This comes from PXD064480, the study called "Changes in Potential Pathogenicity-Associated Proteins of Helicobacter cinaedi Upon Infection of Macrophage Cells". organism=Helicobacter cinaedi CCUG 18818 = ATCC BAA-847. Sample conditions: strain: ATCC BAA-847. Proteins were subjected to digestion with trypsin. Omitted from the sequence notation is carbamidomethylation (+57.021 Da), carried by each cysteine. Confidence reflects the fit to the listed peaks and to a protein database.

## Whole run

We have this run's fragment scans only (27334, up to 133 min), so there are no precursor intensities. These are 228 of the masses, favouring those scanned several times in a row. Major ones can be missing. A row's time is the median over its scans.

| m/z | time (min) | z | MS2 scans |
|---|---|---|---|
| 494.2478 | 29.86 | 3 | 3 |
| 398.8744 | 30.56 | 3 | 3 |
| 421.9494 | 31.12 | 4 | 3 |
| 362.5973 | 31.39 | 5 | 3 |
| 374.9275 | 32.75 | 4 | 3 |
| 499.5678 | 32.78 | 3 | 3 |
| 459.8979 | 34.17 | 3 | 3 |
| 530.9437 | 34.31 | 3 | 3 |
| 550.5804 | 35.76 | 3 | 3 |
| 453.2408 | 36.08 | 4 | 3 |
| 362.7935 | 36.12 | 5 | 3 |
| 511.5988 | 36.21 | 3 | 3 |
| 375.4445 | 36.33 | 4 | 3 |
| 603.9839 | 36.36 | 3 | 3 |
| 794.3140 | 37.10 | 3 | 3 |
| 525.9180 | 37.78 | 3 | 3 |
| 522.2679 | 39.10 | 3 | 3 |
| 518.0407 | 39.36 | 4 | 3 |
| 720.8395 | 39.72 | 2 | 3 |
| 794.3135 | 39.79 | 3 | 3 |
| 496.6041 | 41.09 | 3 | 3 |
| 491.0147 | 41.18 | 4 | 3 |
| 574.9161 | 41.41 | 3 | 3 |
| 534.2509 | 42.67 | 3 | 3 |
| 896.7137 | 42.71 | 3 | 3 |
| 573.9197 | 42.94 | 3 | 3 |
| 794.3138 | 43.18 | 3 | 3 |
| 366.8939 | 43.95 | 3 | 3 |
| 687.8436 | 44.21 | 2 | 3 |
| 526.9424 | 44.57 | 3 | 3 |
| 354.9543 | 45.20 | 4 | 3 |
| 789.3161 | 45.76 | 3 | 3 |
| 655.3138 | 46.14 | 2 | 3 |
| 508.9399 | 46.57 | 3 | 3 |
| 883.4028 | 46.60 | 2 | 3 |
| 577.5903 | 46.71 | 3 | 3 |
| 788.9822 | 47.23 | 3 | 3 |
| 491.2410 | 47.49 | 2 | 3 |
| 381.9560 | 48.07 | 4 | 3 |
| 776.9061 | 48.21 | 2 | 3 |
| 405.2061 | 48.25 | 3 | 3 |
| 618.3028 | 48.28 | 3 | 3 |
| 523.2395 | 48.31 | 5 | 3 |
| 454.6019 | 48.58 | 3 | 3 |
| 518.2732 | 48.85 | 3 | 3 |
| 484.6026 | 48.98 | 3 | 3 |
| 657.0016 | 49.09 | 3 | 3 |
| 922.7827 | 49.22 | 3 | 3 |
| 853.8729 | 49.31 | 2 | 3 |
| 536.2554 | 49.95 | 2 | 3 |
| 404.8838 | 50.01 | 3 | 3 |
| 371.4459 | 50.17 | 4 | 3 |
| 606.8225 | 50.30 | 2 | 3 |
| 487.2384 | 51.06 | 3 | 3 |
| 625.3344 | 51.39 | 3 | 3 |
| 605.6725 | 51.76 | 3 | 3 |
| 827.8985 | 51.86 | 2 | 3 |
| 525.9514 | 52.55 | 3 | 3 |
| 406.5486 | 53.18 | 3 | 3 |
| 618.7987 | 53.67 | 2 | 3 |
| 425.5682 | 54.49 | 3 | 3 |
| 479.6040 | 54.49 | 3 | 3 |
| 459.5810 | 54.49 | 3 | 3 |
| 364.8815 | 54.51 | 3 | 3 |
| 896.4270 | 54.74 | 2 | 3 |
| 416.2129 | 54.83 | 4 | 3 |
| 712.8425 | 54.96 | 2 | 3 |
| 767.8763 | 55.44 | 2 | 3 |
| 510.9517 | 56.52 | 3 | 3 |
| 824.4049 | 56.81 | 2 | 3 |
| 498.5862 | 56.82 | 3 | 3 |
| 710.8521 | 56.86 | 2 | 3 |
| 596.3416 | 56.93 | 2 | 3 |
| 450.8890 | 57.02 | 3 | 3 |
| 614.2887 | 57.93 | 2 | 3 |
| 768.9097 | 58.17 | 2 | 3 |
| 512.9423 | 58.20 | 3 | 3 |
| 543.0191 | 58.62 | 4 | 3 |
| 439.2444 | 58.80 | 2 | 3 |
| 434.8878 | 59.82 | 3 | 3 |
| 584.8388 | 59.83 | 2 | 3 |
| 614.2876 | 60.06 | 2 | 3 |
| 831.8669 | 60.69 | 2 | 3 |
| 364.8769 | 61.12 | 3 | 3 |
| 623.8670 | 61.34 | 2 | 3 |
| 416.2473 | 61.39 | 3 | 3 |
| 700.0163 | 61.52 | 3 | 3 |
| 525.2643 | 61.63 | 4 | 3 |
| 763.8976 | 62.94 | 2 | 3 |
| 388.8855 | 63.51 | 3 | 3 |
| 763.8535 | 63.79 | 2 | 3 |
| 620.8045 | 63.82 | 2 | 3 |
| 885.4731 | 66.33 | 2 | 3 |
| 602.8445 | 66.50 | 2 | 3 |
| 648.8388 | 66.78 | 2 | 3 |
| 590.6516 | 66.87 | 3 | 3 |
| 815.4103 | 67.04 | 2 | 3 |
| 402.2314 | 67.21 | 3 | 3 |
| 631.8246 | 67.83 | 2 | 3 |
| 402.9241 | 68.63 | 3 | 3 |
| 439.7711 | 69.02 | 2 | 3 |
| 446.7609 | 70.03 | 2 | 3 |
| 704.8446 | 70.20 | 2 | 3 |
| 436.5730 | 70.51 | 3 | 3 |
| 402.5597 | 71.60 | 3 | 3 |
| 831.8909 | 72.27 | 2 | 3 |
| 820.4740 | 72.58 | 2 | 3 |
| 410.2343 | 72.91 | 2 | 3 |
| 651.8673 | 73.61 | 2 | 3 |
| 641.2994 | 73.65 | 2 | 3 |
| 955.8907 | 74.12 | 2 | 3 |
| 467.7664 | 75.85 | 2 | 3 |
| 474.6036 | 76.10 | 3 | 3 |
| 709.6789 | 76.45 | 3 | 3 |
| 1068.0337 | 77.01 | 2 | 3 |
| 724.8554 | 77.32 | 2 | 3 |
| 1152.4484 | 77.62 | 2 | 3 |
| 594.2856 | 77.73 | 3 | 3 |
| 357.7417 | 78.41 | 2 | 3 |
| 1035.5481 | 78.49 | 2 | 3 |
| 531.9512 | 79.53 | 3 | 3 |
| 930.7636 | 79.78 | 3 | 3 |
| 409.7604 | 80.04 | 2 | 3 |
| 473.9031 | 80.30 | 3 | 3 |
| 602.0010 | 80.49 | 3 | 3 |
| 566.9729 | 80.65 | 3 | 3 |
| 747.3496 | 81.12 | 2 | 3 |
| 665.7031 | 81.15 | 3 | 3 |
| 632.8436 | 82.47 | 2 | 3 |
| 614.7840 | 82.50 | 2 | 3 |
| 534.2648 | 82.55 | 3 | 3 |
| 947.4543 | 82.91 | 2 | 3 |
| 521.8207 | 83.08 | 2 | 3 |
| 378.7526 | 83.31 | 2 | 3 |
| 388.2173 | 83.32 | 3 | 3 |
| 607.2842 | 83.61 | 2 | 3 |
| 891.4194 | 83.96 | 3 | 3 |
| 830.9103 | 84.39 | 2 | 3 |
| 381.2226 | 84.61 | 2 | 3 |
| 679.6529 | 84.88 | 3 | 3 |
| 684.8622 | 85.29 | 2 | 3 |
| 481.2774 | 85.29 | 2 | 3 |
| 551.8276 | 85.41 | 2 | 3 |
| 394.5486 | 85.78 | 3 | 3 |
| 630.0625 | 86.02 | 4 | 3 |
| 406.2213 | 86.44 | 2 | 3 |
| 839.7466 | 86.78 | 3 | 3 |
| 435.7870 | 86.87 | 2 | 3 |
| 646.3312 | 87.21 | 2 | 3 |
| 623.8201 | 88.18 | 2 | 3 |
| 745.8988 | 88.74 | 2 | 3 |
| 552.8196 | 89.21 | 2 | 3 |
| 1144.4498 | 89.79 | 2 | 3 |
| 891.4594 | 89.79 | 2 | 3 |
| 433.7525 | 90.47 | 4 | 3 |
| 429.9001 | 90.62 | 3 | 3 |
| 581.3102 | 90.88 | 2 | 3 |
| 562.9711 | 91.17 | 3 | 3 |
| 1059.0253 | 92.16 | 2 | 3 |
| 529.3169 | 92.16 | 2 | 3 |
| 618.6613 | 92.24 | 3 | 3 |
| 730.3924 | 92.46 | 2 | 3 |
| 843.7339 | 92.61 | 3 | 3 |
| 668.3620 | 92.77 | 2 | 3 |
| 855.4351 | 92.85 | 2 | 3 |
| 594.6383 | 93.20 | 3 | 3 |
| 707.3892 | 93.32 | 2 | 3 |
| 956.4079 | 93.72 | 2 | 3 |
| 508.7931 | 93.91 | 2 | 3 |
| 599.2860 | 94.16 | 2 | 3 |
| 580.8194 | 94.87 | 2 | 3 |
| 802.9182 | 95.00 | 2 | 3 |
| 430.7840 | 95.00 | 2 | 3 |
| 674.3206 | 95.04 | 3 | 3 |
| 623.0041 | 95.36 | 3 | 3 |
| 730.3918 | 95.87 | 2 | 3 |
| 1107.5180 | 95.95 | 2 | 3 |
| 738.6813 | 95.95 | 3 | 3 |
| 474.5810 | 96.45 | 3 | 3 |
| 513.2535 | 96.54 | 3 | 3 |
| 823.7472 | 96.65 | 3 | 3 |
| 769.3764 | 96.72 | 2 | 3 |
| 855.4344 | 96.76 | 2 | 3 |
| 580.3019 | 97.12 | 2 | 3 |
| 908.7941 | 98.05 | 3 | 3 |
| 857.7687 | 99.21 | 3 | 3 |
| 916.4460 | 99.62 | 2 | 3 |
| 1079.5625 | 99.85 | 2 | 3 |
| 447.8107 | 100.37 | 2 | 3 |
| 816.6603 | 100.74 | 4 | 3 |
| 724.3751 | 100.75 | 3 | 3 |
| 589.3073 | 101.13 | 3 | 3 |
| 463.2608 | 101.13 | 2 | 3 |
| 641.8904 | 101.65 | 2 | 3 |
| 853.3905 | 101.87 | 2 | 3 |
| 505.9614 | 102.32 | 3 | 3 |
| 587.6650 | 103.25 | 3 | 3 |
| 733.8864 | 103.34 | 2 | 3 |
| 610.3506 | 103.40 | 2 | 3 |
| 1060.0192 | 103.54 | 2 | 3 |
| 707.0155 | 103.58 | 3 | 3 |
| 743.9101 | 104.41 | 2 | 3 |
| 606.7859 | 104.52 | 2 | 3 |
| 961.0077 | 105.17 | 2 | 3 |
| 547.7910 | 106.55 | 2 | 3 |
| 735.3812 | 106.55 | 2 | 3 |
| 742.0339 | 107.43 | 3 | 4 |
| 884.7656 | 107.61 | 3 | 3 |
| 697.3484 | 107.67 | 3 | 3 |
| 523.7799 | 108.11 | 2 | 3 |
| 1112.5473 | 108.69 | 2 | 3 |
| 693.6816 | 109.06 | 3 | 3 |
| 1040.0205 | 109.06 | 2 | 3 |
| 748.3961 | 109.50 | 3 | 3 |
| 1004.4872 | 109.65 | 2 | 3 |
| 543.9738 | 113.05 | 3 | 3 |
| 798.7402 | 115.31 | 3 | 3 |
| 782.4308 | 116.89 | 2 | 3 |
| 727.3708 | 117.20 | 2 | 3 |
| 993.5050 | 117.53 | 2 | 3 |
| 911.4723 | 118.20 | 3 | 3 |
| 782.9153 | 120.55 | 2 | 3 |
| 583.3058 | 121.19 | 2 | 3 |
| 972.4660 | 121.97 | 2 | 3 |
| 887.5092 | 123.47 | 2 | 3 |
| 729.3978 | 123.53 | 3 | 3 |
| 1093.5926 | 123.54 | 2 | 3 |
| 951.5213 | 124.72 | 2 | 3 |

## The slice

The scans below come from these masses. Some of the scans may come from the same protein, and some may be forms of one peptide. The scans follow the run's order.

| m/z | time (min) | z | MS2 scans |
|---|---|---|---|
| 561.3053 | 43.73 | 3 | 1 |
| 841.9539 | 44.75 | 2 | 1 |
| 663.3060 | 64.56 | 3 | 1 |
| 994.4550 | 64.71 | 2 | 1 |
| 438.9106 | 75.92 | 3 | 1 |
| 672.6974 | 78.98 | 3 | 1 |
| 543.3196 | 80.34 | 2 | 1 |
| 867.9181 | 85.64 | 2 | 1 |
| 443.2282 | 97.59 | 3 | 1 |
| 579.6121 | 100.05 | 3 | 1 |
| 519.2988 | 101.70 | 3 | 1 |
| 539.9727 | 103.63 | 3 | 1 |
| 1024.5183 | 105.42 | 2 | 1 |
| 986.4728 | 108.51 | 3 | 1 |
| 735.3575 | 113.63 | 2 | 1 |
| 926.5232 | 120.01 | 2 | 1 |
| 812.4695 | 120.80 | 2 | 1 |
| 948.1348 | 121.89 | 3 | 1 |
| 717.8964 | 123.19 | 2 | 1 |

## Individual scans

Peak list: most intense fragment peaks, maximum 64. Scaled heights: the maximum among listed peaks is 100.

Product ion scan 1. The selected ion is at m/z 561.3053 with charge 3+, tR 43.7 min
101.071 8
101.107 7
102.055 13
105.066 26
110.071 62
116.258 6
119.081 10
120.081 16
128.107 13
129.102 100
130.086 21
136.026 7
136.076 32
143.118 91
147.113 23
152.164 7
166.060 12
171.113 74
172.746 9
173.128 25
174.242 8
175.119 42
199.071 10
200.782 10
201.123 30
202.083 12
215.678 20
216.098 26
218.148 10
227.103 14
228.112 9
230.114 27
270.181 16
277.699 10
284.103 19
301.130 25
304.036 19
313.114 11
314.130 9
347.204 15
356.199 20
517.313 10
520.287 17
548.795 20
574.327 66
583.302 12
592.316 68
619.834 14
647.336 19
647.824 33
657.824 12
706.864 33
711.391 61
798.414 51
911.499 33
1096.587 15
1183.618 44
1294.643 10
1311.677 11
Rank 1: AVVTQSGGALSHGAVTAR
Certainty: 0.99
Protein: Phosphoenolpyruvate synthase/pyruvate phosphate dikinase (HCBAA847_0400, A0AAI8QG70)
Fragment ions:
101.071 8 immonium Q
101.107 7 unassigned
102.055 13 unassigned
105.066 26 unassigned
110.071 62 immonium H
116.258 6 unassigned
119.081 10 unassigned
120.081 16 unassigned
128.107 13 unassigned
129.102 100 unassigned
130.086 21 unassigned
136.026 7 unassigned
136.076 32 unassigned
143.118 91 a2
147.113 23 unassigned
152.164 7 unassigned
166.060 12 unassigned
171.113 74 b2
172.746 9 unassigned
173.128 25 internal VT-CO
174.242 8 unassigned
175.119 42 y1
199.071 10 unassigned
200.782 10 unassigned
201.123 30 internal VT
202.083 12 internal SGG
215.678 20 unassigned
216.098 26 internal QS
218.148 10 unassigned
227.103 14 unassigned
228.112 9 unassigned
230.114 27 internal TQ
270.181 16 b3
277.699 10 unassigned
284.103 19 unassigned
301.130 25 unassigned
304.036 19 unassigned
313.114 11 unassigned
314.130 9 unassigned
347.204 15 y3
356.199 20 y7^2+
517.313 10 y5
520.287 17 y11^2+
548.795 20 y12^2+
574.327 66 y6
583.302 12 b13^2+
592.316 68 y13^2+
619.834 14 unassigned
647.336 19 y14-H2O^2+
647.824 33 y14-NH3^2+
657.824 12 unassigned
706.864 33 y15^2+
711.391 61 y7
798.414 51 y8
911.499 33 y9
1096.587 15 y12
1183.618 44 y13
1294.643 10 y14-NH3
1311.677 11 y14

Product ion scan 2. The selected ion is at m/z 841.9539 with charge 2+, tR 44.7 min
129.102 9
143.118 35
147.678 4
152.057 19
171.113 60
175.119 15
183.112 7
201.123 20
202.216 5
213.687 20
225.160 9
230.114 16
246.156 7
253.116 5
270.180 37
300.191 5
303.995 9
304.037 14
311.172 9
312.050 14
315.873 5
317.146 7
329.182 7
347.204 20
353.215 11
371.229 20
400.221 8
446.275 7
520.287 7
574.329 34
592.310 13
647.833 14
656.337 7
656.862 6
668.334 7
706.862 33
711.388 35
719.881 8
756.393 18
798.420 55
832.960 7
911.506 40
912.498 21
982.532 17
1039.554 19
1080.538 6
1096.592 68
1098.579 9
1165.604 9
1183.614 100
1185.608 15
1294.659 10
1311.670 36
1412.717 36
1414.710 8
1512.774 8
Rank 1: AVVTQSGGALSHGAVTAR as its M+1 isotope
Certainty: 0.99
Protein: Phosphoenolpyruvate synthase/pyruvate phosphate dikinase (HCBAA847_0400, A0AAI8QG70)
Fragment ions:
129.102 9 unassigned
143.118 35 a2
147.678 4 unassigned
152.057 19 unassigned
171.113 60 b2
175.119 15 y1
183.112 7 internal VT-H2O
201.123 20 internal VT
202.216 5 unassigned
213.687 20 unassigned
225.160 9 unassigned
230.114 16 internal TQ
246.156 7 y2
253.116 5 unassigned
270.180 37 b3
300.191 5 internal VVT
303.995 9 unassigned
304.037 14 unassigned
311.172 9 internal VTQ-H2O
312.050 14 unassigned
315.873 5 unassigned
317.146 7 internal TQS
329.182 7 internal VTQ
347.204 20 y3
353.215 11 b4-H2O
371.229 20 b4
400.221 8 unassigned
446.275 7 y4
520.287 7 y11^2+
574.329 34 y6
592.310 13 y13^2+
647.833 14 y14-NH3^2+
656.337 7 y14^2+
656.862 6 unassigned
668.334 7 unassigned
706.862 33 y15^2+
711.388 35 y7
719.881 8 unassigned
756.393 18 y16^2+
798.420 55 y8
832.960 7 unassigned
911.506 40 y9
912.498 21 unassigned
982.532 17 y10
1039.554 19 y11
1080.538 6 unassigned
1096.592 68 y12
1098.579 9 unassigned
1165.604 9 b13
1183.614 100 y13
1185.608 15 unassigned
1294.659 10 y14-NH3
1311.670 36 y14
1412.717 36 y15
1414.710 8 unassigned
1512.774 8 unassigned

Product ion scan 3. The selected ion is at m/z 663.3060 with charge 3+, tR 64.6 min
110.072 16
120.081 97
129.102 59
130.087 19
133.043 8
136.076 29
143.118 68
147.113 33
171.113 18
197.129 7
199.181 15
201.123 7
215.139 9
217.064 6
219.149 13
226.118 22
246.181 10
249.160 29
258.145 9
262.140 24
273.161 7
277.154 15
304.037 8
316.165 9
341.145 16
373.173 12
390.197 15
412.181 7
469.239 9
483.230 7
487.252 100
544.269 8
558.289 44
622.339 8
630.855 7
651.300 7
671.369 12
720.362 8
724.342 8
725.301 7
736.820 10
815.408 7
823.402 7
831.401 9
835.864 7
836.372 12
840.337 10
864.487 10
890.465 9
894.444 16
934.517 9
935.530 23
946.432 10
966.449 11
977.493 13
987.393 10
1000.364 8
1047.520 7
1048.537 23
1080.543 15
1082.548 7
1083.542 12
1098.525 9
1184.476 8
Rank 1: GIFPTHCTQDCIAPQDK
Certainty: 0.99
Protein: Phosphoenolpyruvate synthase/pyruvate phosphate dikinase (HCBAA847_0400, A0AAI8QG70)
Fragment ions:
110.072 16 immonium H
120.081 97 immonium F
129.102 59 y1-H2O
130.087 19 y1-NH3
133.043 8 immonium C(cam)
136.076 29 unassigned
143.118 68 a2
147.113 33 y1
171.113 18 b2
197.129 7 unassigned
199.181 15 unassigned
201.123 7 unassigned
215.139 9 unassigned
217.064 6 unassigned
219.149 13 unassigned
226.118 22 internal PQ
246.181 10 unassigned
249.160 29 unassigned
258.145 9 unassigned
262.140 24 y2
273.161 7 unassigned
277.154 15 unassigned
304.037 8 unassigned
316.165 9 unassigned
341.145 16 internal PQD
373.173 12 y3-NH3
390.197 15 y3
412.181 7 internal APQD
469.239 9 y4-H2O
483.230 7 unassigned
487.252 100 y4
544.269 8 unassigned
558.289 44 y5
622.339 8 unassigned
630.855 7 unassigned
651.300 7 unassigned
671.369 12 y6
720.362 8 unassigned
724.342 8 unassigned
725.301 7 internal PTHCTQ
736.820 10 y12^2+
815.408 7 unassigned
823.402 7 unassigned
831.401 9 y7
835.864 7 y14^2+
836.372 12 y14^2+ isotope
840.337 10 unassigned
864.487 10 unassigned
890.465 9 unassigned
894.444 16 unassigned
934.517 9 unassigned
935.530 23 unassigned
946.432 10 y8
966.449 11 unassigned
977.493 13 unassigned
987.393 10 unassigned
1000.364 8 unassigned
1047.520 7 unassigned
1048.537 23 unassigned
1080.543 15 unassigned
1082.548 7 unassigned
1083.542 12 unassigned
1098.525 9 unassigned
1184.476 8 unassigned

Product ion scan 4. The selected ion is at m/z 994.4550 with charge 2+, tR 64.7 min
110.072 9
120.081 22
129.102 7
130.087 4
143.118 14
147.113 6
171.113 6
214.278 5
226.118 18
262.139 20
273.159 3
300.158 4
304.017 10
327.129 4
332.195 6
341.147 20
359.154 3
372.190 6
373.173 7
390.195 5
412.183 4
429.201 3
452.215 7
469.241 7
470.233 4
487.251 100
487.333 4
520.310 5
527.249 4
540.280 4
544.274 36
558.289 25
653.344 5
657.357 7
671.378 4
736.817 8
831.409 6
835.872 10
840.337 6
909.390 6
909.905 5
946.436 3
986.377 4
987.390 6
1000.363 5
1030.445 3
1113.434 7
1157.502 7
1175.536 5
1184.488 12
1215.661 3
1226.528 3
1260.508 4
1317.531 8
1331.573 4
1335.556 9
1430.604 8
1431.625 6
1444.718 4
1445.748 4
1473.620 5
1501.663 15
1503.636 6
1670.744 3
Same neutral mass as scan 3, in a different charge state and at about the same time. Shared peaks include that scan's y3, y4, y5, y6, y7, y8, y12^2+ and y14^2+.
Rank 1: GIFPTHCTQDCIAPQDK
Certainty: 0.99
Protein: Phosphoenolpyruvate synthase/pyruvate phosphate dikinase (HCBAA847_0400, A0AAI8QG70)
Fragment ions:
110.072 9 immonium H
120.081 22 immonium F
129.102 7 y1-H2O
130.087 4 y1-NH3
143.118 14 a2
147.113 6 y1
171.113 6 b2
214.278 5 unassigned
226.118 18 internal PQ
262.139 20 y2
273.159 3 unassigned
300.158 4 unassigned
304.017 10 unassigned
327.129 4 unassigned
332.195 6 unassigned
341.147 20 internal PQD
359.154 3 unassigned
372.190 6 y3-H2O
373.173 7 y3-NH3
390.195 5 y3
412.183 4 internal APQD
429.201 3 unassigned
452.215 7 unassigned
469.241 7 y4-H2O
470.233 4 y4-NH3
487.251 100 y4
487.333 4 unassigned
520.310 5 unassigned
527.249 4 unassigned
540.280 4 y5-H2O
544.274 36 unassigned
558.289 25 y5
653.344 5 b6
657.357 7 unassigned
671.378 4 y6
736.817 8 y12^2+
831.409 6 y7
835.872 10 y14^2+
840.337 6 unassigned
909.390 6 y15^2+
909.905 5 unassigned
946.436 3 y8
986.377 4 unassigned
987.390 6 unassigned
1000.363 5 unassigned
1030.445 3 unassigned
1113.434 7 unassigned
1157.502 7 b10
1175.536 5 y10
1184.488 12 unassigned
1215.661 3 unassigned
1226.528 3 unassigned
1260.508 4 unassigned
1317.531 8 b11
1331.573 4 unassigned
1335.556 9 y11
1430.604 8 b12
1431.625 6 unassigned
1444.718 4 unassigned
1445.748 4 unassigned
1473.620 5 unassigned
1501.663 15 b13
1503.636 6 unassigned
1670.744 3 y14

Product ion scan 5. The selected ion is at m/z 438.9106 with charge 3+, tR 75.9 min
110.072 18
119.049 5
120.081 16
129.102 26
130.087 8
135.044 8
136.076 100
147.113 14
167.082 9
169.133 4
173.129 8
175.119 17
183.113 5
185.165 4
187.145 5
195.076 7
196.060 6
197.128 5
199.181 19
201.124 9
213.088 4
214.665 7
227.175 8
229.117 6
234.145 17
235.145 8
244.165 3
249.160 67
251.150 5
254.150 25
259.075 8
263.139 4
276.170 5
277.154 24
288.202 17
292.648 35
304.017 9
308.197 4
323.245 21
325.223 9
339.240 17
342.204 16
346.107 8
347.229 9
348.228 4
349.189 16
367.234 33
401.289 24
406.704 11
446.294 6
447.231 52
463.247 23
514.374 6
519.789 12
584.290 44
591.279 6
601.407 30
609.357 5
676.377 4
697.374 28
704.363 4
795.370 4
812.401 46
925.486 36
Rank 1: IYILDLHGNTR
Certainty: 0.99
Protein: site-specific DNA-methyltransferase (adenine-specific) (HCBAA847_1047, A0AAI8MM77)
Fragment ions:
110.072 18 immonium H
119.049 5 unassigned
120.081 16 unassigned
129.102 26 unassigned
130.087 8 unassigned
135.044 8 unassigned
136.076 100 immonium Y
147.113 14 unassigned
167.082 9 unassigned
169.133 4 unassigned
173.129 8 unassigned
175.119 17 y1
183.113 5 unassigned
185.165 4 unassigned
187.145 5 unassigned
195.076 7 unassigned
196.060 6 unassigned
197.128 5 unassigned
199.181 19 internal IL-CO
201.124 9 internal LD-CO
213.088 4 unassigned
214.665 7 unassigned
227.175 8 internal IL
229.117 6 internal LD
234.145 17 unassigned
235.145 8 unassigned
244.165 3 unassigned
249.160 67 a2
251.150 5 internal LH
254.150 25 unassigned
259.075 8 unassigned
263.139 4 unassigned
276.170 5 y2
277.154 24 b2
288.202 17 unassigned
292.648 35 y5^2+
304.017 9 unassigned
308.197 4 unassigned
323.245 21 unassigned
325.223 9 unassigned
339.240 17 unassigned
342.204 16 internal ILD
346.107 8 unassigned
347.229 9 unassigned
348.228 4 unassigned
349.189 16 y6^2+
367.234 33 unassigned
401.289 24 unassigned
406.704 11 y7^2+
446.294 6 unassigned
447.231 52 y4
463.247 23 y8^2+
514.374 6 unassigned
519.789 12 y9^2+
584.290 44 y5
591.279 6 unassigned
601.407 30 unassigned
609.357 5 unassigned
676.377 4 unassigned
697.374 28 y6
704.363 4 unassigned
795.370 4 y7-NH3
812.401 46 y7
925.486 36 y8

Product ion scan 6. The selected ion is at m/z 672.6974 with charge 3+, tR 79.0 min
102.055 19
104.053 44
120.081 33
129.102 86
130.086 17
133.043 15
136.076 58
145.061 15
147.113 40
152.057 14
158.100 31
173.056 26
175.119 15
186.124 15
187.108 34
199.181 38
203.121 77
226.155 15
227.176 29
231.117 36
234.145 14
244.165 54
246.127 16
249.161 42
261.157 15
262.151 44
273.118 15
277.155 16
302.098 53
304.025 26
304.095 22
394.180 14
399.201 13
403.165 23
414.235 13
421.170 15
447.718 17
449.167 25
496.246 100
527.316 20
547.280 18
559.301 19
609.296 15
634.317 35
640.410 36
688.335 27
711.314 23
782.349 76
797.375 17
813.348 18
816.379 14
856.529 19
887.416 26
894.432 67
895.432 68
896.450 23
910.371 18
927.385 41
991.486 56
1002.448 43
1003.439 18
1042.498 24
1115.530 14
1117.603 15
Rank 1: GKDILIITGNPPYSGASANK
Certainty: 0.99
Protein: site-specific DNA-methyltransferase (adenine-specific) (HCBAA847_1047, A0AAI8MM77)
Fragment ions:
102.055 19 unassigned
104.053 44 unassigned
120.081 33 unassigned
129.102 86 y1-H2O
130.086 17 y1-NH3
133.043 15 unassigned
136.076 58 immonium Y
145.061 15 unassigned
147.113 40 y1
152.057 14 unassigned
158.100 31 unassigned
173.056 26 unassigned
175.119 15 unassigned
186.124 15 b2
187.108 34 unassigned
199.181 38 unassigned
203.121 77 unassigned
226.155 15 unassigned
227.176 29 unassigned
231.117 36 unassigned
234.145 14 unassigned
244.165 54 unassigned
246.127 16 unassigned
249.161 42 unassigned
261.157 15 y2
262.151 44 unassigned
273.118 15 internal TGN
277.155 16 unassigned
302.098 53 unassigned
304.025 26 unassigned
304.095 22 unassigned
394.180 14 unassigned
399.201 13 unassigned
403.165 23 unassigned
414.235 13 b4
421.170 15 unassigned
447.718 17 y9^2+
449.167 25 unassigned
496.246 100 y10^2+
527.316 20 b5
547.280 18 y6
559.301 19 unassigned
609.296 15 unassigned
634.317 35 y7
640.410 36 b6
688.335 27 unassigned
711.314 23 unassigned
782.349 76 unassigned
797.375 17 y8
813.348 18 unassigned
816.379 14 unassigned
856.529 19 unassigned
887.416 26 unassigned
894.432 67 y9
895.432 68 y9 isotope
896.450 23 unassigned
910.371 18 unassigned
927.385 41 unassigned
991.486 56 y10
1002.448 43 unassigned
1003.439 18 unassigned
1042.498 24 unassigned
1115.530 14 unassigned
1117.603 15 unassigned

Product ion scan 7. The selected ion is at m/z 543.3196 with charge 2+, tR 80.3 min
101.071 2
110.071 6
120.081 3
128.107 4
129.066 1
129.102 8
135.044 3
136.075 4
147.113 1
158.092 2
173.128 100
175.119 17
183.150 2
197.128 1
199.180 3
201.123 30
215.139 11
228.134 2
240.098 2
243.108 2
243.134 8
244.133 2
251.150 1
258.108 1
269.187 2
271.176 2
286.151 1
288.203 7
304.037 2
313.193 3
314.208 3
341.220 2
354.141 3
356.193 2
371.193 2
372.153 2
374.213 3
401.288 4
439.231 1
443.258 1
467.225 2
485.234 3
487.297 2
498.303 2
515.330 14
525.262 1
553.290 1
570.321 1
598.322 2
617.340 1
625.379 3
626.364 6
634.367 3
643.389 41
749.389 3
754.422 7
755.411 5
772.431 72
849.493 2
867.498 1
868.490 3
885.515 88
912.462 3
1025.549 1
Rank 1: SIIEQNLLR
Certainty: 0.99
Protein: Phosphoenolpyruvate synthase/pyruvate phosphate dikinase (HCBAA847_0400, A0AAI8QG70)
Fragment ions:
101.071 2 immonium Q
110.071 6 unassigned
120.081 3 unassigned
128.107 4 unassigned
129.066 1 unassigned
129.102 8 unassigned
135.044 3 unassigned
136.075 4 unassigned
147.113 1 unassigned
158.092 2 y1-NH3
173.128 100 a2
175.119 17 y1
183.150 2 unassigned
197.128 1 unassigned
199.180 3 unassigned
201.123 30 b2
215.139 11 internal IE-CO
228.134 2 internal NL
240.098 2 internal EQ-H2O
243.108 2 internal QN
243.134 8 internal IE
244.133 2 unassigned
251.150 1 unassigned
258.108 1 internal EQ
269.187 2 unassigned
271.176 2 y2-NH3
286.151 1 unassigned
288.203 7 y2
304.037 2 unassigned
313.193 3 unassigned
314.208 3 b3
341.220 2 internal NLL
354.141 3 internal EQN-H2O
356.193 2 internal QNL
371.193 2 internal IEQ
372.153 2 internal EQN
374.213 3 unassigned
401.288 4 y3
439.231 1 unassigned
443.258 1 unassigned
467.225 2 unassigned
485.234 3 internal IEQN
487.297 2 unassigned
498.303 2 y4-NH3
515.330 14 y4
525.262 1 unassigned
553.290 1 unassigned
570.321 1 unassigned
598.322 2 unassigned
617.340 1 unassigned
625.379 3 unassigned
626.364 6 y5-NH3
634.367 3 unassigned
643.389 41 y5
749.389 3 unassigned
754.422 7 y6-H2O
755.411 5 y6-NH3
772.431 72 y6
849.493 2 unassigned
867.498 1 y7-H2O
868.490 3 y7-NH3
885.515 88 y7
912.462 3 unassigned
1025.549 1 unassigned

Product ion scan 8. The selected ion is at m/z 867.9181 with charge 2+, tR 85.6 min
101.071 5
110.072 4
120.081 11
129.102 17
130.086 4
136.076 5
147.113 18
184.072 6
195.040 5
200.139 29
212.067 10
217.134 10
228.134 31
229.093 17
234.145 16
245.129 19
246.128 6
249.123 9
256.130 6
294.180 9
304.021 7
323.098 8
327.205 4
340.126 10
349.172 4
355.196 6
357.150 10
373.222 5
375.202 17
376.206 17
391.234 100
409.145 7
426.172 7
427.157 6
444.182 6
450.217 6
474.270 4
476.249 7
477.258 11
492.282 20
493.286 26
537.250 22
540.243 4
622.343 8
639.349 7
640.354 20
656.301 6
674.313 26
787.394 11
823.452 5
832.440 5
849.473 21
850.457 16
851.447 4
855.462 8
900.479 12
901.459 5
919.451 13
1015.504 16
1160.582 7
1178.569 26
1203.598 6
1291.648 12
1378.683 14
Rank 1: NNQSLYDLLHSTDSK
Certainty: 0.99
Protein: Phosphoenolpyruvate synthase/pyruvate phosphate dikinase (HCBAA847_0400, A0AAI8QG70)
Fragment ions:
101.071 5 immonium Q
110.072 4 immonium H
120.081 11 unassigned
129.102 17 y1-H2O
130.086 4 y1-NH3
136.076 5 immonium Y
147.113 18 y1
184.072 6 unassigned
195.040 5 unassigned
200.139 29 unassigned
212.067 10 b2-NH3
217.134 10 unassigned
228.134 31 unassigned
229.093 17 b2
234.145 16 y2
245.129 19 unassigned
246.128 6 unassigned
249.123 9 unassigned
256.130 6 unassigned
294.180 9 unassigned
304.021 7 unassigned
323.098 8 unassigned
327.205 4 unassigned
340.126 10 b3-NH3
349.172 4 y3
355.196 6 unassigned
357.150 10 b3
373.222 5 unassigned
375.202 17 unassigned
376.206 17 unassigned
391.234 100 unassigned
409.145 7 unassigned
426.172 7 b4-H2O
427.157 6 b4-NH3
444.182 6 b4
450.217 6 y4
474.270 4 unassigned
476.249 7 unassigned
477.258 11 unassigned
492.282 20 unassigned
493.286 26 unassigned
537.250 22 y5
540.243 4 b5-NH3
622.343 8 unassigned
639.349 7 unassigned
640.354 20 unassigned
656.301 6 y6-H2O
674.313 26 y6
787.394 11 y7
823.452 5 unassigned
832.440 5 unassigned
849.473 21 unassigned
850.457 16 unassigned
851.447 4 unassigned
855.462 8 unassigned
900.479 12 y8
901.459 5 unassigned
919.451 13 unassigned
1015.504 16 y9
1160.582 7 unassigned
1178.569 26 y10
1203.598 6 unassigned
1291.648 12 y11
1378.683 14 y12

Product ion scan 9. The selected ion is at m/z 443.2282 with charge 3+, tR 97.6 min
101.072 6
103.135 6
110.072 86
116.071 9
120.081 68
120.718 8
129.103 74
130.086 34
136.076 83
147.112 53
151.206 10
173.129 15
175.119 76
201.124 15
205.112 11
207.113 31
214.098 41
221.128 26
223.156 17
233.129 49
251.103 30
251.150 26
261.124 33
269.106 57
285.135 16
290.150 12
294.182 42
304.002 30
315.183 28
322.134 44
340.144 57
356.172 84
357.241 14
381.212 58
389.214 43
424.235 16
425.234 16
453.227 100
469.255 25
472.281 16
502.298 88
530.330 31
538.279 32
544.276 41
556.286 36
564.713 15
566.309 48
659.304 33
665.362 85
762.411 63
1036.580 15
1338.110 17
Rank 1: AFHISLDYSFK
Certainty: 0.99
Protein: Phosphoenolpyruvate synthase/pyruvate phosphate dikinase (HCBAA847_0400, A0AAI8QG70)
Fragment ions:
101.072 6 unassigned
103.135 6 unassigned
110.072 86 immonium H
116.071 9 unassigned
120.081 68 immonium F
120.718 8 unassigned
129.103 74 y1-H2O
130.086 34 y1-NH3
136.076 83 immonium Y
147.112 53 y1
151.206 10 unassigned
173.129 15 unassigned
175.119 76 unassigned
201.124 15 unassigned
205.112 11 unassigned
207.113 31 unassigned
214.098 41 unassigned
221.128 26 unassigned
223.156 17 unassigned
233.129 49 unassigned
251.103 30 unassigned
251.150 26 unassigned
261.124 33 unassigned
269.106 57 unassigned
285.135 16 unassigned
290.150 12 unassigned
294.182 42 y2
304.002 30 unassigned
315.183 28 unassigned
322.134 44 unassigned
340.144 57 unassigned
356.172 84 b3
357.241 14 unassigned
381.212 58 y3
389.214 43 unassigned
424.235 16 unassigned
425.234 16 unassigned
453.227 100 unassigned
469.255 25 b4
472.281 16 unassigned
502.298 88 unassigned
530.330 31 unassigned
538.279 32 b5-H2O
544.276 41 y4
556.286 36 b5
564.713 15 unassigned
566.309 48 unassigned
659.304 33 y5
665.362 85 unassigned
762.411 63 unassigned
1036.580 15 unassigned
1338.110 17 unassigned
Likely also present: HMALIPYIVDR [z=3] - 175.119 y1, 269.106 b2, 340.144 b3, 389.214 y3, 453.227 b4, 502.298 y4, 566.309 b5, 665.362 y5, 762.411 y6

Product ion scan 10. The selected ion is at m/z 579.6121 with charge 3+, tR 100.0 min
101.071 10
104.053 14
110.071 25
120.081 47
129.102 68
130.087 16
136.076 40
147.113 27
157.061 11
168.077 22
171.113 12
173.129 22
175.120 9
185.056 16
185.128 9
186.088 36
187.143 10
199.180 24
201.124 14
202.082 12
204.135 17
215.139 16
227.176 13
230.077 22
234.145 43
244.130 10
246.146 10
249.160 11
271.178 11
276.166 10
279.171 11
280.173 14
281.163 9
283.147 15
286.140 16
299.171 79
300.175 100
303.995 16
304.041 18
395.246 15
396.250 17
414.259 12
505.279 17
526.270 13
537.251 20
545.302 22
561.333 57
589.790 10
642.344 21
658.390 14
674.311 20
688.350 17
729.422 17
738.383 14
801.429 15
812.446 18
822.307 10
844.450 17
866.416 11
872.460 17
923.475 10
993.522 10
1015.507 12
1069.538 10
Rank 1: NN(deam)QSLYDLLHSTDSK as its M+1 isotope
Certainty: 0.40
Not ruled out: N(deam)NQSLYDLLHSTDSK as its M+1 isotope (0.35)
Protein: Phosphoenolpyruvate synthase/pyruvate phosphate dikinase (HCBAA847_0400, A0AAI8QG70), if the peptide is right
Fragment ions for the first candidate:
101.071 10 immonium Q
104.053 14 unassigned
110.071 25 immonium H
120.081 47 unassigned
129.102 68 y1-H2O
130.087 16 y1-NH3
136.076 40 immonium Y
147.113 27 y1
157.061 11 unassigned
168.077 22 unassigned
171.113 12 unassigned
173.129 22 unassigned
175.120 9 unassigned
185.056 16 unassigned
185.128 9 unassigned
186.088 36 unassigned
187.143 10 unassigned
199.180 24 unassigned
201.124 14 unassigned
202.082 12 a2
204.135 17 unassigned
215.139 16 unassigned
227.176 13 unassigned
230.077 22 b2
234.145 43 y2
244.130 10 unassigned
246.146 10 unassigned
249.160 11 unassigned
271.178 11 unassigned
276.166 10 unassigned
279.171 11 unassigned
280.173 14 unassigned
281.163 9 unassigned
283.147 15 unassigned
286.140 16 unassigned
299.171 79 unassigned
300.175 100 unassigned
303.995 16 unassigned
304.041 18 unassigned
395.246 15 unassigned
396.250 17 unassigned
414.259 12 unassigned
505.279 17 unassigned
526.270 13 unassigned
537.251 20 y5
545.302 22 unassigned
561.333 57 unassigned
589.790 10 y10^2+
642.344 21 unassigned
658.390 14 unassigned
674.311 20 y6
688.350 17 unassigned
729.422 17 unassigned
738.383 14 unassigned
801.429 15 unassigned
812.446 18 unassigned
822.307 10 unassigned
844.450 17 unassigned
866.416 11 unassigned
872.460 17 unassigned
923.475 10 unassigned
993.522 10 unassigned
1015.507 12 y9
1069.538 10 unassigned

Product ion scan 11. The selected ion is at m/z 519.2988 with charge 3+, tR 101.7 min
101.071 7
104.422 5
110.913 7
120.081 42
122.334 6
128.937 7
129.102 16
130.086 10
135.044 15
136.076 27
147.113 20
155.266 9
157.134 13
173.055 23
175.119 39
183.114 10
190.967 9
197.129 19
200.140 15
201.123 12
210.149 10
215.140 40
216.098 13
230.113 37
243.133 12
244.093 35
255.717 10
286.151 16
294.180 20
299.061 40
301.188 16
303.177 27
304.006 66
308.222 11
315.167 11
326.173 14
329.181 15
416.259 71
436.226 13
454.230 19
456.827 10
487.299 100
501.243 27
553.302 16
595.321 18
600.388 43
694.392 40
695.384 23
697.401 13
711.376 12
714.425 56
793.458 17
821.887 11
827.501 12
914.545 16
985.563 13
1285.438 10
Rank 1: EITQVASLNLALQR
Certainty: 0.99
Protein: Phosphoenolpyruvate synthase/pyruvate phosphate dikinase (HCBAA847_0400, A0AAI8QG70)
Fragment ions:
101.071 7 immonium Q
104.422 5 unassigned
110.913 7 unassigned
120.081 42 unassigned
122.334 6 unassigned
128.937 7 unassigned
129.102 16 unassigned
130.086 10 unassigned
135.044 15 unassigned
136.076 27 unassigned
147.113 20 unassigned
155.266 9 unassigned
157.134 13 unassigned
173.055 23 unassigned
175.119 39 y1
183.114 10 internal SL-H2O
190.967 9 unassigned
197.129 19 unassigned
200.140 15 unassigned
201.123 12 internal SL
210.149 10 unassigned
215.140 40 a2
216.098 13 unassigned
230.113 37 internal TQ
243.133 12 b2
244.093 35 unassigned
255.717 10 unassigned
286.151 16 y2-NH3
294.180 20 unassigned
299.061 40 unassigned
301.188 16 unassigned
303.177 27 y2
304.006 66 unassigned
308.222 11 unassigned
315.167 11 internal SLN
326.173 14 b3-H2O
329.181 15 internal TQV
416.259 71 y3
436.226 13 unassigned
454.230 19 b4-H2O
456.827 10 unassigned
487.299 100 y4
501.243 27 unassigned
553.302 16 b5-H2O
595.321 18 unassigned
600.388 43 y5
694.392 40 unassigned
695.384 23 unassigned
697.401 13 y6-NH3
711.376 12 b7-H2O
714.425 56 y6
793.458 17 unassigned
821.887 11 unassigned
827.501 12 y7
914.545 16 y8
985.563 13 y9
1285.438 10 unassigned

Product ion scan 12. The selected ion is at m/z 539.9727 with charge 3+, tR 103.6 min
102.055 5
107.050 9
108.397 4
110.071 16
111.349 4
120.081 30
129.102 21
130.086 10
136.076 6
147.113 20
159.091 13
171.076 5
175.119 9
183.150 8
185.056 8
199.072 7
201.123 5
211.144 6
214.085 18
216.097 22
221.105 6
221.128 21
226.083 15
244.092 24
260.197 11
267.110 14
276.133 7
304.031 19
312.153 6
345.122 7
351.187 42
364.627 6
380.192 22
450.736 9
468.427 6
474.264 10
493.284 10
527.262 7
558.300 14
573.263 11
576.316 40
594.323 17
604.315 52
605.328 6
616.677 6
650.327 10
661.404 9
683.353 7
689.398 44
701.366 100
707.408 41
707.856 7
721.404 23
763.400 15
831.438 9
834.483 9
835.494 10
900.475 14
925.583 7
Rank 1: EHLLTLPLPPSCLK
Certainty: 0.99
Protein: Phosphoenolpyruvate synthase/pyruvate phosphate dikinase (HCBAA847_0400, A0AAI8QG70)
Fragment ions:
102.055 5 a1
107.050 9 unassigned
108.397 4 unassigned
110.071 16 immonium H
111.349 4 unassigned
120.081 30 unassigned
129.102 21 y1-H2O
130.086 10 y1-NH3
136.076 6 unassigned
147.113 20 y1
159.091 13 unassigned
171.076 5 unassigned
175.119 9 unassigned
183.150 8 internal LP-CO
185.056 8 unassigned
199.072 7 unassigned
201.123 5 unassigned
211.144 6 internal LP
214.085 18 unassigned
216.097 22 unassigned
221.105 6 unassigned
221.128 21 unassigned
226.083 15 unassigned
244.092 24 unassigned
260.197 11 y2
267.110 14 b2
276.133 7 unassigned
304.031 19 unassigned
312.153 6 unassigned
345.122 7 internal PSC
351.187 42 y6^2+
364.627 6 unassigned
380.192 22 b3
450.736 9 unassigned
468.427 6 unassigned
474.264 10 unassigned
493.284 10 unassigned
527.262 7 unassigned
558.300 14 unassigned
573.263 11 unassigned
576.316 40 b5-H2O
594.323 17 b5
604.315 52 y5
605.328 6 unassigned
616.677 6 unassigned
650.327 10 unassigned
661.404 9 unassigned
683.353 7 y6-H2O
689.398 44 b6-H2O
701.366 100 y6
707.408 41 b6
707.856 7 unassigned
721.404 23 unassigned
763.400 15 unassigned
831.438 9 unassigned
834.483 9 unassigned
835.494 10 unassigned
900.475 14 unassigned
925.583 7 unassigned

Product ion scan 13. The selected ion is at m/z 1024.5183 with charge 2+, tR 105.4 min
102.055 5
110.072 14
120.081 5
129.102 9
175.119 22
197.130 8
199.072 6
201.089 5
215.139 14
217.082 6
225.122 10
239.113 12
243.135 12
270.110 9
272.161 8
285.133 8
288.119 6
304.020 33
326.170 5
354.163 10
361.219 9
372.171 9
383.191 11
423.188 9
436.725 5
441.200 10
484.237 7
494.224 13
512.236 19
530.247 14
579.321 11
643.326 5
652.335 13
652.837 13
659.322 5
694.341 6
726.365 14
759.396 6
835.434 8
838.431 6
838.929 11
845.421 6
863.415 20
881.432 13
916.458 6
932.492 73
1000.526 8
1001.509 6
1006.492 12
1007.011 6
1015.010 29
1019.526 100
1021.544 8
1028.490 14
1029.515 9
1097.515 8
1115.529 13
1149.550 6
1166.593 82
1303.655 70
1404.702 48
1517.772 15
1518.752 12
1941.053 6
Rank 1: ELESALTHFSPQQAFSVR as its M+1 isotope
Certainty: 0.99
Protein: Phosphoenolpyruvate synthase/pyruvate phosphate dikinase (HCBAA847_0400, A0AAI8QG70)
Fragment ions:
102.055 5 a1
110.072 14 immonium H
120.081 5 immonium F
129.102 9 unassigned
175.119 22 y1
197.130 8 unassigned
199.072 6 internal ES-H2O
201.089 5 unassigned
215.139 14 a2
217.082 6 internal ES
225.122 10 b2-H2O
239.113 12 internal TH
243.135 12 b2
270.110 9 internal ESA-H2O
272.161 8 internal SAL
285.133 8 internal HF
288.119 6 internal ESA
304.020 33 unassigned
326.170 5 unassigned
354.163 10 b3-H2O
361.219 9 y3
372.171 9 b3
383.191 11 unassigned
423.188 9 unassigned
436.725 5 unassigned
441.200 10 b4-H2O
484.237 7 unassigned
494.224 13 unassigned
512.236 19 b5-H2O
530.247 14 b5
579.321 11 y5
643.326 5 b6
652.335 13 y11^2+
652.837 13 y11^2+ isotope
659.322 5 unassigned
694.341 6 y12-NH3^2+
726.365 14 b7-H2O
759.396 6 y13^2+
835.434 8 y7
838.431 6 y15^2+
838.929 11 y15^2+ isotope
845.421 6 unassigned
863.415 20 b8-H2O
881.432 13 b8
916.458 6 unassigned
932.492 73 y8
1000.526 8 unassigned
1001.509 6 y9-H2O
1006.492 12 unassigned
1007.011 6 unassigned
1015.010 29 precursor-H2O^2+
1019.526 100 y9
1021.544 8 unassigned
1028.490 14 b9
1029.515 9 unassigned
1097.515 8 b10-H2O
1115.529 13 b10
1149.550 6 y10-NH3
1166.593 82 y10
1303.655 70 y11
1404.702 48 y12
1517.772 15 y13
1518.752 12 unassigned
1941.053 6 unassigned

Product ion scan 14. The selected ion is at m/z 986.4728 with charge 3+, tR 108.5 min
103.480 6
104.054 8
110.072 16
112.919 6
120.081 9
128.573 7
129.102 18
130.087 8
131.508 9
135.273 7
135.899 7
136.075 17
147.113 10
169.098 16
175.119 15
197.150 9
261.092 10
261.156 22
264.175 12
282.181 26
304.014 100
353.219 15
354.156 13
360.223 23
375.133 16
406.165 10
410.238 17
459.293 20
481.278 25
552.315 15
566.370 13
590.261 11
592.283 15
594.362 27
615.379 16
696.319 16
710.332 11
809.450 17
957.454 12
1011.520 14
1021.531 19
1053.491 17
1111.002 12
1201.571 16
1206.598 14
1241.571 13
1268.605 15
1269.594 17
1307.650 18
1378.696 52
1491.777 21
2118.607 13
Rank 1: MENLHAYIQTIQNMQESDKELTYR as its M+2 isotope
Certainty: 0.90
Protein: site-specific DNA-methyltransferase (adenine-specific) (HCBAA847_1047, A0AAI8MM77)
Fragment ions:
103.480 6 unassigned
104.054 8 immonium M
110.072 16 immonium H
112.919 6 unassigned
120.081 9 unassigned
128.573 7 unassigned
129.102 18 unassigned
130.087 8 unassigned
131.508 9 unassigned
135.273 7 unassigned
135.899 7 unassigned
136.075 17 immonium Y
147.113 10 unassigned
169.098 16 unassigned
175.119 15 y1
197.150 9 unassigned
261.092 10 b2
261.156 22 unassigned
264.175 12 unassigned
282.181 26 unassigned
304.014 100 unassigned
353.219 15 unassigned
354.156 13 unassigned
360.223 23 unassigned
375.133 16 b3
406.165 10 unassigned
410.238 17 unassigned
459.293 20 unassigned
481.278 25 unassigned
552.315 15 y4
566.370 13 unassigned
590.261 11 unassigned
592.283 15 b10-H2O^2+
594.362 27 unassigned
615.379 16 unassigned
696.319 16 b6
710.332 11 unassigned
809.450 17 y6
957.454 12 unassigned
1011.520 14 y8
1021.531 19 unassigned
1053.491 17 unassigned
1111.002 12 unassigned
1201.571 16 b10
1206.598 14 unassigned
1241.571 13 unassigned
1268.605 15 y10
1269.594 17 unassigned
1307.650 18 unassigned
1378.696 52 unassigned
1491.777 21 unassigned
2118.607 13 unassigned

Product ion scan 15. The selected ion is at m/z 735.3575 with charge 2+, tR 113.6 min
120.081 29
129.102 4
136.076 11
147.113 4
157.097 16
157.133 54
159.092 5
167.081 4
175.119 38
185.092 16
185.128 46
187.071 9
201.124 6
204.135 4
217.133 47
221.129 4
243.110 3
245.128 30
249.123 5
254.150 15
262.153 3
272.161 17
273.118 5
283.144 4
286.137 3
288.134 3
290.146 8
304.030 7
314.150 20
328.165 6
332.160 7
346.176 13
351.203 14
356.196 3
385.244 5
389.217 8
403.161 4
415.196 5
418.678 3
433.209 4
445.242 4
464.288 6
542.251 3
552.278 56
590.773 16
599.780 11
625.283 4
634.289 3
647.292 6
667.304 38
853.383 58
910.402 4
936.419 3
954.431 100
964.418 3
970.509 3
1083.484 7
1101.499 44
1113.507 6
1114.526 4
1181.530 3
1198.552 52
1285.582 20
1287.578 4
Rank 1: ALSPFTWDYVDR
Certainty: 0.99
Protein: Phosphoenolpyruvate synthase/pyruvate phosphate dikinase (HCBAA847_0400, A0AAI8QG70)
Fragment ions:
120.081 29 immonium F
129.102 4 unassigned
136.076 11 immonium Y
147.113 4 unassigned
157.097 16 internal SP-CO
157.133 54 a2
159.092 5 immonium W
167.081 4 internal SP-H2O
175.119 38 y1
185.092 16 internal SP
185.128 46 b2
187.071 9 unassigned
201.124 6 internal LS
204.135 4 unassigned
217.133 47 internal PF-CO
221.129 4 internal FT-CO
243.110 3 unassigned
245.128 30 internal PF
249.123 5 internal FT
254.150 15 b3-H2O
262.153 3 unassigned
272.161 17 b3
273.118 5 y2-NH3
283.144 4 unassigned
286.137 3 unassigned
288.134 3 internal TW
290.146 8 y2
304.030 7 unassigned
314.150 20 internal SPF-H2O
328.165 6 internal PFT-H2O
332.160 7 internal SPF
346.176 13 internal PFT
351.203 14 b4-H2O
356.196 3 unassigned
385.244 5 unassigned
389.217 8 y3
403.161 4 internal TWD
415.196 5 unassigned
418.678 3 y6-NH3^2+
433.209 4 internal SPFT
445.242 4 internal LSPF
464.288 6 unassigned
542.251 3 y8-H2O^2+
552.278 56 y4
590.773 16 y9-H2O^2+
599.780 11 y9^2+
625.283 4 unassigned
634.289 3 y10-H2O^2+
647.292 6 unassigned
667.304 38 y5
853.383 58 y6
910.402 4 unassigned
936.419 3 y7-H2O
954.431 100 y7
964.418 3 unassigned
970.509 3 unassigned
1083.484 7 y8-H2O
1101.499 44 y8
1113.507 6 unassigned
1114.526 4 unassigned
1181.530 3 y9-NH3
1198.552 52 y9
1285.582 20 y10
1287.578 4 unassigned

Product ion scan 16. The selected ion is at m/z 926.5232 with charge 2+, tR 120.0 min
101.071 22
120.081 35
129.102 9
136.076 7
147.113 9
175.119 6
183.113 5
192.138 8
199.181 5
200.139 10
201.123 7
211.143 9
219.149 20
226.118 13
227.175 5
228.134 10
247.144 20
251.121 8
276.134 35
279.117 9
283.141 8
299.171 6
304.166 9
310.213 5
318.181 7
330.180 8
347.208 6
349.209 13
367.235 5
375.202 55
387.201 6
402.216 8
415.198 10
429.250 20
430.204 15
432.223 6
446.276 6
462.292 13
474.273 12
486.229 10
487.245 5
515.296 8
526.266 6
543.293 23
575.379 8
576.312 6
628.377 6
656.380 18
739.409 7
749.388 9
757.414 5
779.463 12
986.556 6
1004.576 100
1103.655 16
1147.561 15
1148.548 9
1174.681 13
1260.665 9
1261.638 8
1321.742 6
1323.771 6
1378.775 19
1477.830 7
Rank 1: VFQVGFAVPQGFIITTK
Certainty: 0.99
Protein: Phosphoenolpyruvate synthase/pyruvate phosphate dikinase (HCBAA847_0400, A0AAI8QG70)
Fragment ions:
101.071 22 immonium Q
120.081 35 immonium F
129.102 9 y1-H2O
136.076 7 unassigned
147.113 9 y1
175.119 6 unassigned
183.113 5 unassigned
192.138 8 unassigned
199.181 5 internal II-CO
200.139 10 internal QV-CO
201.123 7 unassigned
211.143 9 unassigned
219.149 20 a2
226.118 13 internal PQ
227.175 5 internal II
228.134 10 internal QV
247.144 20 b2
251.121 8 unassigned
276.134 35 internal FQ
279.117 9 unassigned
283.141 8 internal PQG
299.171 6 unassigned
304.166 9 internal VGF
310.213 5 unassigned
318.181 7 internal FAV
330.180 8 unassigned
347.208 6 a3
349.209 13 y3
367.235 5 unassigned
375.202 55 b3
387.201 6 unassigned
402.216 8 unassigned
415.198 10 unassigned
429.250 20 unassigned
430.204 15 unassigned
432.223 6 internal FQVG
446.276 6 a4
462.292 13 y4
474.273 12 b4
486.229 10 unassigned
487.245 5 unassigned
515.296 8 unassigned
526.266 6 unassigned
543.293 23 internal PQGFI
575.379 8 y5
576.312 6 unassigned
628.377 6 unassigned
656.380 18 internal PQGFII
739.409 7 unassigned
749.388 9 b7
757.414 5 unassigned
779.463 12 y7
986.556 6 y9-H2O
1004.576 100 y9
1103.655 16 y10
1147.561 15 unassigned
1148.548 9 unassigned
1174.681 13 y11
1260.665 9 unassigned
1261.638 8 unassigned
1321.742 6 y12
1323.771 6 unassigned
1378.775 19 y13
1477.830 7 y14

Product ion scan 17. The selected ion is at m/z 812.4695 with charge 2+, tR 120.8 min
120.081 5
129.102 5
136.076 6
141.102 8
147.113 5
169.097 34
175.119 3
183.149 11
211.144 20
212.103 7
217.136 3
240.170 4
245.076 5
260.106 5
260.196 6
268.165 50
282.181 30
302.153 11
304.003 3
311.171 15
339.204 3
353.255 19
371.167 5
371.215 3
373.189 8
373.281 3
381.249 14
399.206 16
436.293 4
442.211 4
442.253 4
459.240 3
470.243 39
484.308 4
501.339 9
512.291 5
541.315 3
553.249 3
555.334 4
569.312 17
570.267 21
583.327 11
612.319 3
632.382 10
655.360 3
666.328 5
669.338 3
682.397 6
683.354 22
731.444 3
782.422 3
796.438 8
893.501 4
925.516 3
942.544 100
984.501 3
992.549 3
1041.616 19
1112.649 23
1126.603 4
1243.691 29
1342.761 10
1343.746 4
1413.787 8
Rank 1: IPAVMAVPNVMQILK
Certainty: 0.99
Protein: Phosphoenolpyruvate synthase/pyruvate phosphate dikinase (HCBAA847_0400, A0AAI8QG70)
Fragment ions:
120.081 5 unassigned
129.102 5 y1-H2O
136.076 6 unassigned
141.102 8 internal PA-CO
147.113 5 y1
169.097 34 internal PA
175.119 3 unassigned
183.149 11 a2
211.144 20 b2
212.103 7 internal PN
217.136 3 unassigned
240.170 4 unassigned
245.076 5 unassigned
260.106 5 internal MQ
260.196 6 y2
268.165 50 internal PAV
282.181 30 b3
302.153 11 internal AVM
304.003 3 unassigned
311.171 15 internal VPN
339.204 3 unassigned
353.255 19 a4
371.167 5 unassigned
371.215 3 unassigned
373.189 8 internal MQI
373.281 3 y3
381.249 14 b4
399.206 16 internal PAVM
436.293 4 unassigned
442.211 4 internal PNVM
442.253 4 unassigned
459.240 3 unassigned
470.243 39 internal PAVMA
484.308 4 y4-NH3
501.339 9 y4
512.291 5 b5
541.315 3 unassigned
553.249 3 unassigned
555.334 4 a6
569.312 17 internal PAVMAV
570.267 21 internal PNVMQ
583.327 11 b6
612.319 3 unassigned
632.382 10 y5
655.360 3 unassigned
666.328 5 unassigned
669.338 3 unassigned
682.397 6 b7
683.354 22 internal PNVMQI
731.444 3 y6
782.422 3 unassigned
796.438 8 unassigned
893.501 4 unassigned
925.516 3 y8-NH3
942.544 100 y8
984.501 3 unassigned
992.549 3 unassigned
1041.616 19 y9
1112.649 23 y10
1126.603 4 unassigned
1243.691 29 y11
1342.761 10 y12
1343.746 4 unassigned
1413.787 8 y13

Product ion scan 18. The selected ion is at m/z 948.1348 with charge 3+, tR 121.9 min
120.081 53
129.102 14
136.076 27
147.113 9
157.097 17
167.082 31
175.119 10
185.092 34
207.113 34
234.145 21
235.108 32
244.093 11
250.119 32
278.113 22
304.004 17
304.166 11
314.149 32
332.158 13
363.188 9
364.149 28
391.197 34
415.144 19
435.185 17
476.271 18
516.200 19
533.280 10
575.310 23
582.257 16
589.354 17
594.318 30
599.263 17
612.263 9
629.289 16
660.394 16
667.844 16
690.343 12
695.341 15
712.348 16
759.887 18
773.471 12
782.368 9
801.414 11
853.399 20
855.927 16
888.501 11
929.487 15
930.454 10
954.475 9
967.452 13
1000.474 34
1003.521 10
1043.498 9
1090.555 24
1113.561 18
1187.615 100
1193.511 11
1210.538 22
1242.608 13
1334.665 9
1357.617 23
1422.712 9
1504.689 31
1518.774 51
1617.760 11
Rank 1: AYEAFLSNANEIPSFPSDDLALLESK as its M+1 isotope
Certainty: 0.99
Protein: Phosphoenolpyruvate synthase/pyruvate phosphate dikinase (HCBAA847_0400, A0AAI8QG70)
Fragment ions:
120.081 53 immonium F
129.102 14 y1-H2O
136.076 27 immonium Y
147.113 9 y1
157.097 17 internal PS-CO
167.082 31 internal PS-H2O
175.119 10 unassigned
185.092 34 internal PS
207.113 34 a2
234.145 21 y2
235.108 32 b2
244.093 11 internal NE
250.119 32 unassigned
278.113 22 unassigned
304.004 17 unassigned
304.166 11 unassigned
314.149 32 internal PSF-H2O
332.158 13 internal PSF
363.188 9 y3
364.149 28 b3
391.197 34 unassigned
415.144 19 internal PSDD
435.185 17 b4
476.271 18 y4
516.200 19 unassigned
533.280 10 unassigned
575.310 23 unassigned
582.257 16 b5
589.354 17 y5
594.318 30 y11^2+
599.263 17 internal PSDDLA
612.263 9 unassigned
629.289 16 unassigned
660.394 16 y6
667.844 16 y12^2+
690.343 12 unassigned
695.341 15 b6
712.348 16 unassigned
759.887 18 y14^2+
773.471 12 y7
782.368 9 b7
801.414 11 unassigned
853.399 20 unassigned
855.927 16 unassigned
888.501 11 y8
929.487 15 unassigned
930.454 10 unassigned
954.475 9 unassigned
967.452 13 b9
1000.474 34 unassigned
1003.521 10 y9
1043.498 9 unassigned
1090.555 24 y10
1113.561 18 unassigned
1187.615 100 y11
1193.511 11 b11-NH3
1210.538 22 b11
1242.608 13 unassigned
1334.665 9 y12
1357.617 23 unassigned
1422.712 9 unassigned
1504.689 31 unassigned
1518.774 51 y14
1617.760 11 unassigned

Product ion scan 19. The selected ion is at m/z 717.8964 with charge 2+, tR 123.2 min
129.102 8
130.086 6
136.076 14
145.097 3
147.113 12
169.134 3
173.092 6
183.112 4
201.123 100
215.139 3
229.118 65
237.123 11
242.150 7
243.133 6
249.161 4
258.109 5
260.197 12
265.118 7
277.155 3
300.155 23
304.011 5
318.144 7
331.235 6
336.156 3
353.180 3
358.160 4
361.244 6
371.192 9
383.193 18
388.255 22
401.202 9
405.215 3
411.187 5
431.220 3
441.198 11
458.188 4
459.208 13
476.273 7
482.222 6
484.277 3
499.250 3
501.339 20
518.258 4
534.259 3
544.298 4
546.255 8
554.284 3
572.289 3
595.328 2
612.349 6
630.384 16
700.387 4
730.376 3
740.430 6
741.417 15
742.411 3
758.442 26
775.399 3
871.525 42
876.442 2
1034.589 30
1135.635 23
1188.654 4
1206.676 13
Rank 1: DLATYLQELGALK
Certainty: 0.99
Protein: Phosphoenolpyruvate synthase/pyruvate phosphate dikinase (HCBAA847_0400, A0AAI8QG70)
Fragment ions:
129.102 8 y1-H2O
130.086 6 y1-NH3
136.076 14 immonium Y
145.097 3 internal AT-CO
147.113 12 y1
169.134 3 unassigned
173.092 6 internal AT
183.112 4 unassigned
201.123 100 a2
215.139 3 internal EL-CO
229.118 65 b2
237.123 11 internal TY-CO
242.150 7 internal LQ
243.133 6 internal EL
249.161 4 internal YL-CO
258.109 5 internal QE
260.197 12 y2
265.118 7 internal TY
277.155 3 internal YL
300.155 23 b3
304.011 5 unassigned
318.144 7 internal ATY-H2O
331.235 6 y3
336.156 3 internal ATY
353.180 3 internal LQE-H2O
358.160 4 unassigned
361.244 6 unassigned
371.192 9 internal LQE
383.193 18 b4-H2O
388.255 22 y4
401.202 9 b4
405.215 3 internal YLQ
411.187 5 unassigned
431.220 3 unassigned
441.198 11 unassigned
458.188 4 unassigned
459.208 13 unassigned
476.273 7 unassigned
482.222 6 unassigned
484.277 3 internal LQEL
499.250 3 unassigned
501.339 20 y5
518.258 4 unassigned
534.259 3 internal YLQE
544.298 4 unassigned
546.255 8 b5-H2O
554.284 3 unassigned
572.289 3 unassigned
595.328 2 y11-NH3^2+
612.349 6 unassigned
630.384 16 y6
700.387 4 unassigned
730.376 3 unassigned
740.430 6 y7-H2O
741.417 15 y7-NH3
742.411 3 unassigned
758.442 26 y7
775.399 3 unassigned
871.525 42 y8
876.442 2 unassigned
1034.589 30 y9
1135.635 23 y10
1188.654 4 y11-H2O
1206.676 13 y11

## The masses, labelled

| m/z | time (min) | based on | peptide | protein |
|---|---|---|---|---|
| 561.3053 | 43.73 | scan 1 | AVVTQSGGALSHGAVTAR | Phosphoenolpyruvate synthase/pyruvate phosphate dikinase (A0AAI8QG70) |
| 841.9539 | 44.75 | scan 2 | AVVTQSGGALSHGAVTAR as its M+1 isotope | Phosphoenolpyruvate synthase/pyruvate phosphate dikinase (A0AAI8QG70) |
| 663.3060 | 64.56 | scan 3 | GIFPTHCTQDCIAPQDK | Phosphoenolpyruvate synthase/pyruvate phosphate dikinase (A0AAI8QG70) |
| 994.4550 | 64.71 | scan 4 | GIFPTHCTQDCIAPQDK | Phosphoenolpyruvate synthase/pyruvate phosphate dikinase (A0AAI8QG70) |
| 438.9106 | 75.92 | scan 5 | IYILDLHGNTR | site-specific DNA-methyltransferase (adenine-specific) (A0AAI8MM77) |
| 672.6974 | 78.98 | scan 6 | GKDILIITGNPPYSGASANK | site-specific DNA-methyltransferase (adenine-specific) (A0AAI8MM77) |
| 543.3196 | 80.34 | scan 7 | SIIEQNLLR | Phosphoenolpyruvate synthase/pyruvate phosphate dikinase (A0AAI8QG70) |
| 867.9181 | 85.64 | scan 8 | NNQSLYDLLHSTDSK | Phosphoenolpyruvate synthase/pyruvate phosphate dikinase (A0AAI8QG70) |
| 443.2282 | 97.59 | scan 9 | AFHISLDYSFK | Phosphoenolpyruvate synthase/pyruvate phosphate dikinase (A0AAI8QG70) |
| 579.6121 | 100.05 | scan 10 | NN(deam)QSLYDLLHSTDSK as its M+1 isotope (only a guess) | Phosphoenolpyruvate synthase/pyruvate phosphate dikinase (A0AAI8QG70), if the peptide is right |
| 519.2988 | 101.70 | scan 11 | EITQVASLNLALQR | Phosphoenolpyruvate synthase/pyruvate phosphate dikinase (A0AAI8QG70) |
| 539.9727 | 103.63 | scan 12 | EHLLTLPLPPSCLK | Phosphoenolpyruvate synthase/pyruvate phosphate dikinase (A0AAI8QG70) |
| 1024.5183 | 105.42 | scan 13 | ELESALTHFSPQQAFSVR as its M+1 isotope | Phosphoenolpyruvate synthase/pyruvate phosphate dikinase (A0AAI8QG70) |
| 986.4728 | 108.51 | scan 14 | MENLHAYIQTIQNMQESDKELTYR as its M+2 isotope | site-specific DNA-methyltransferase (adenine-specific) (A0AAI8MM77) |
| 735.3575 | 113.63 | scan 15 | ALSPFTWDYVDR | Phosphoenolpyruvate synthase/pyruvate phosphate dikinase (A0AAI8QG70) |
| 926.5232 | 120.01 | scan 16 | VFQVGFAVPQGFIITTK | Phosphoenolpyruvate synthase/pyruvate phosphate dikinase (A0AAI8QG70) |
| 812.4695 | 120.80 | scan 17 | IPAVMAVPNVMQILK | Phosphoenolpyruvate synthase/pyruvate phosphate dikinase (A0AAI8QG70) |
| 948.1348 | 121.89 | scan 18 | AYEAFLSNANEIPSFPSDDLALLESK as its M+1 isotope | Phosphoenolpyruvate synthase/pyruvate phosphate dikinase (A0AAI8QG70) |
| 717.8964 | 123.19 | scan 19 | DLATYLQELGALK | Phosphoenolpyruvate synthase/pyruvate phosphate dikinase (A0AAI8QG70) |

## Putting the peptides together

- Scans 1, 2, 3, 4, 7, 8, 9, 11, 12, 13, 15, 16, 17, 18 and 19: 13 peptides of Phosphoenolpyruvate synthase/pyruvate phosphate dikinase (HCBAA847_0400, A0AAI8QG70). These scans cover residues 27-69, 75-106, 238-254, 292-305, 349-371, 438-450, 537-560, 809-826 and 830-844 of its 863 residues. Scan 10 may belong here too.
- Scans 5, 6 and 14: 3 peptides of site-specific DNA-methyltransferase (adenine-specific) (HCBAA847_1047, A0AAI8MM77). These scans cover residues 1-24, 489-508 and 620-630 of its 932 residues.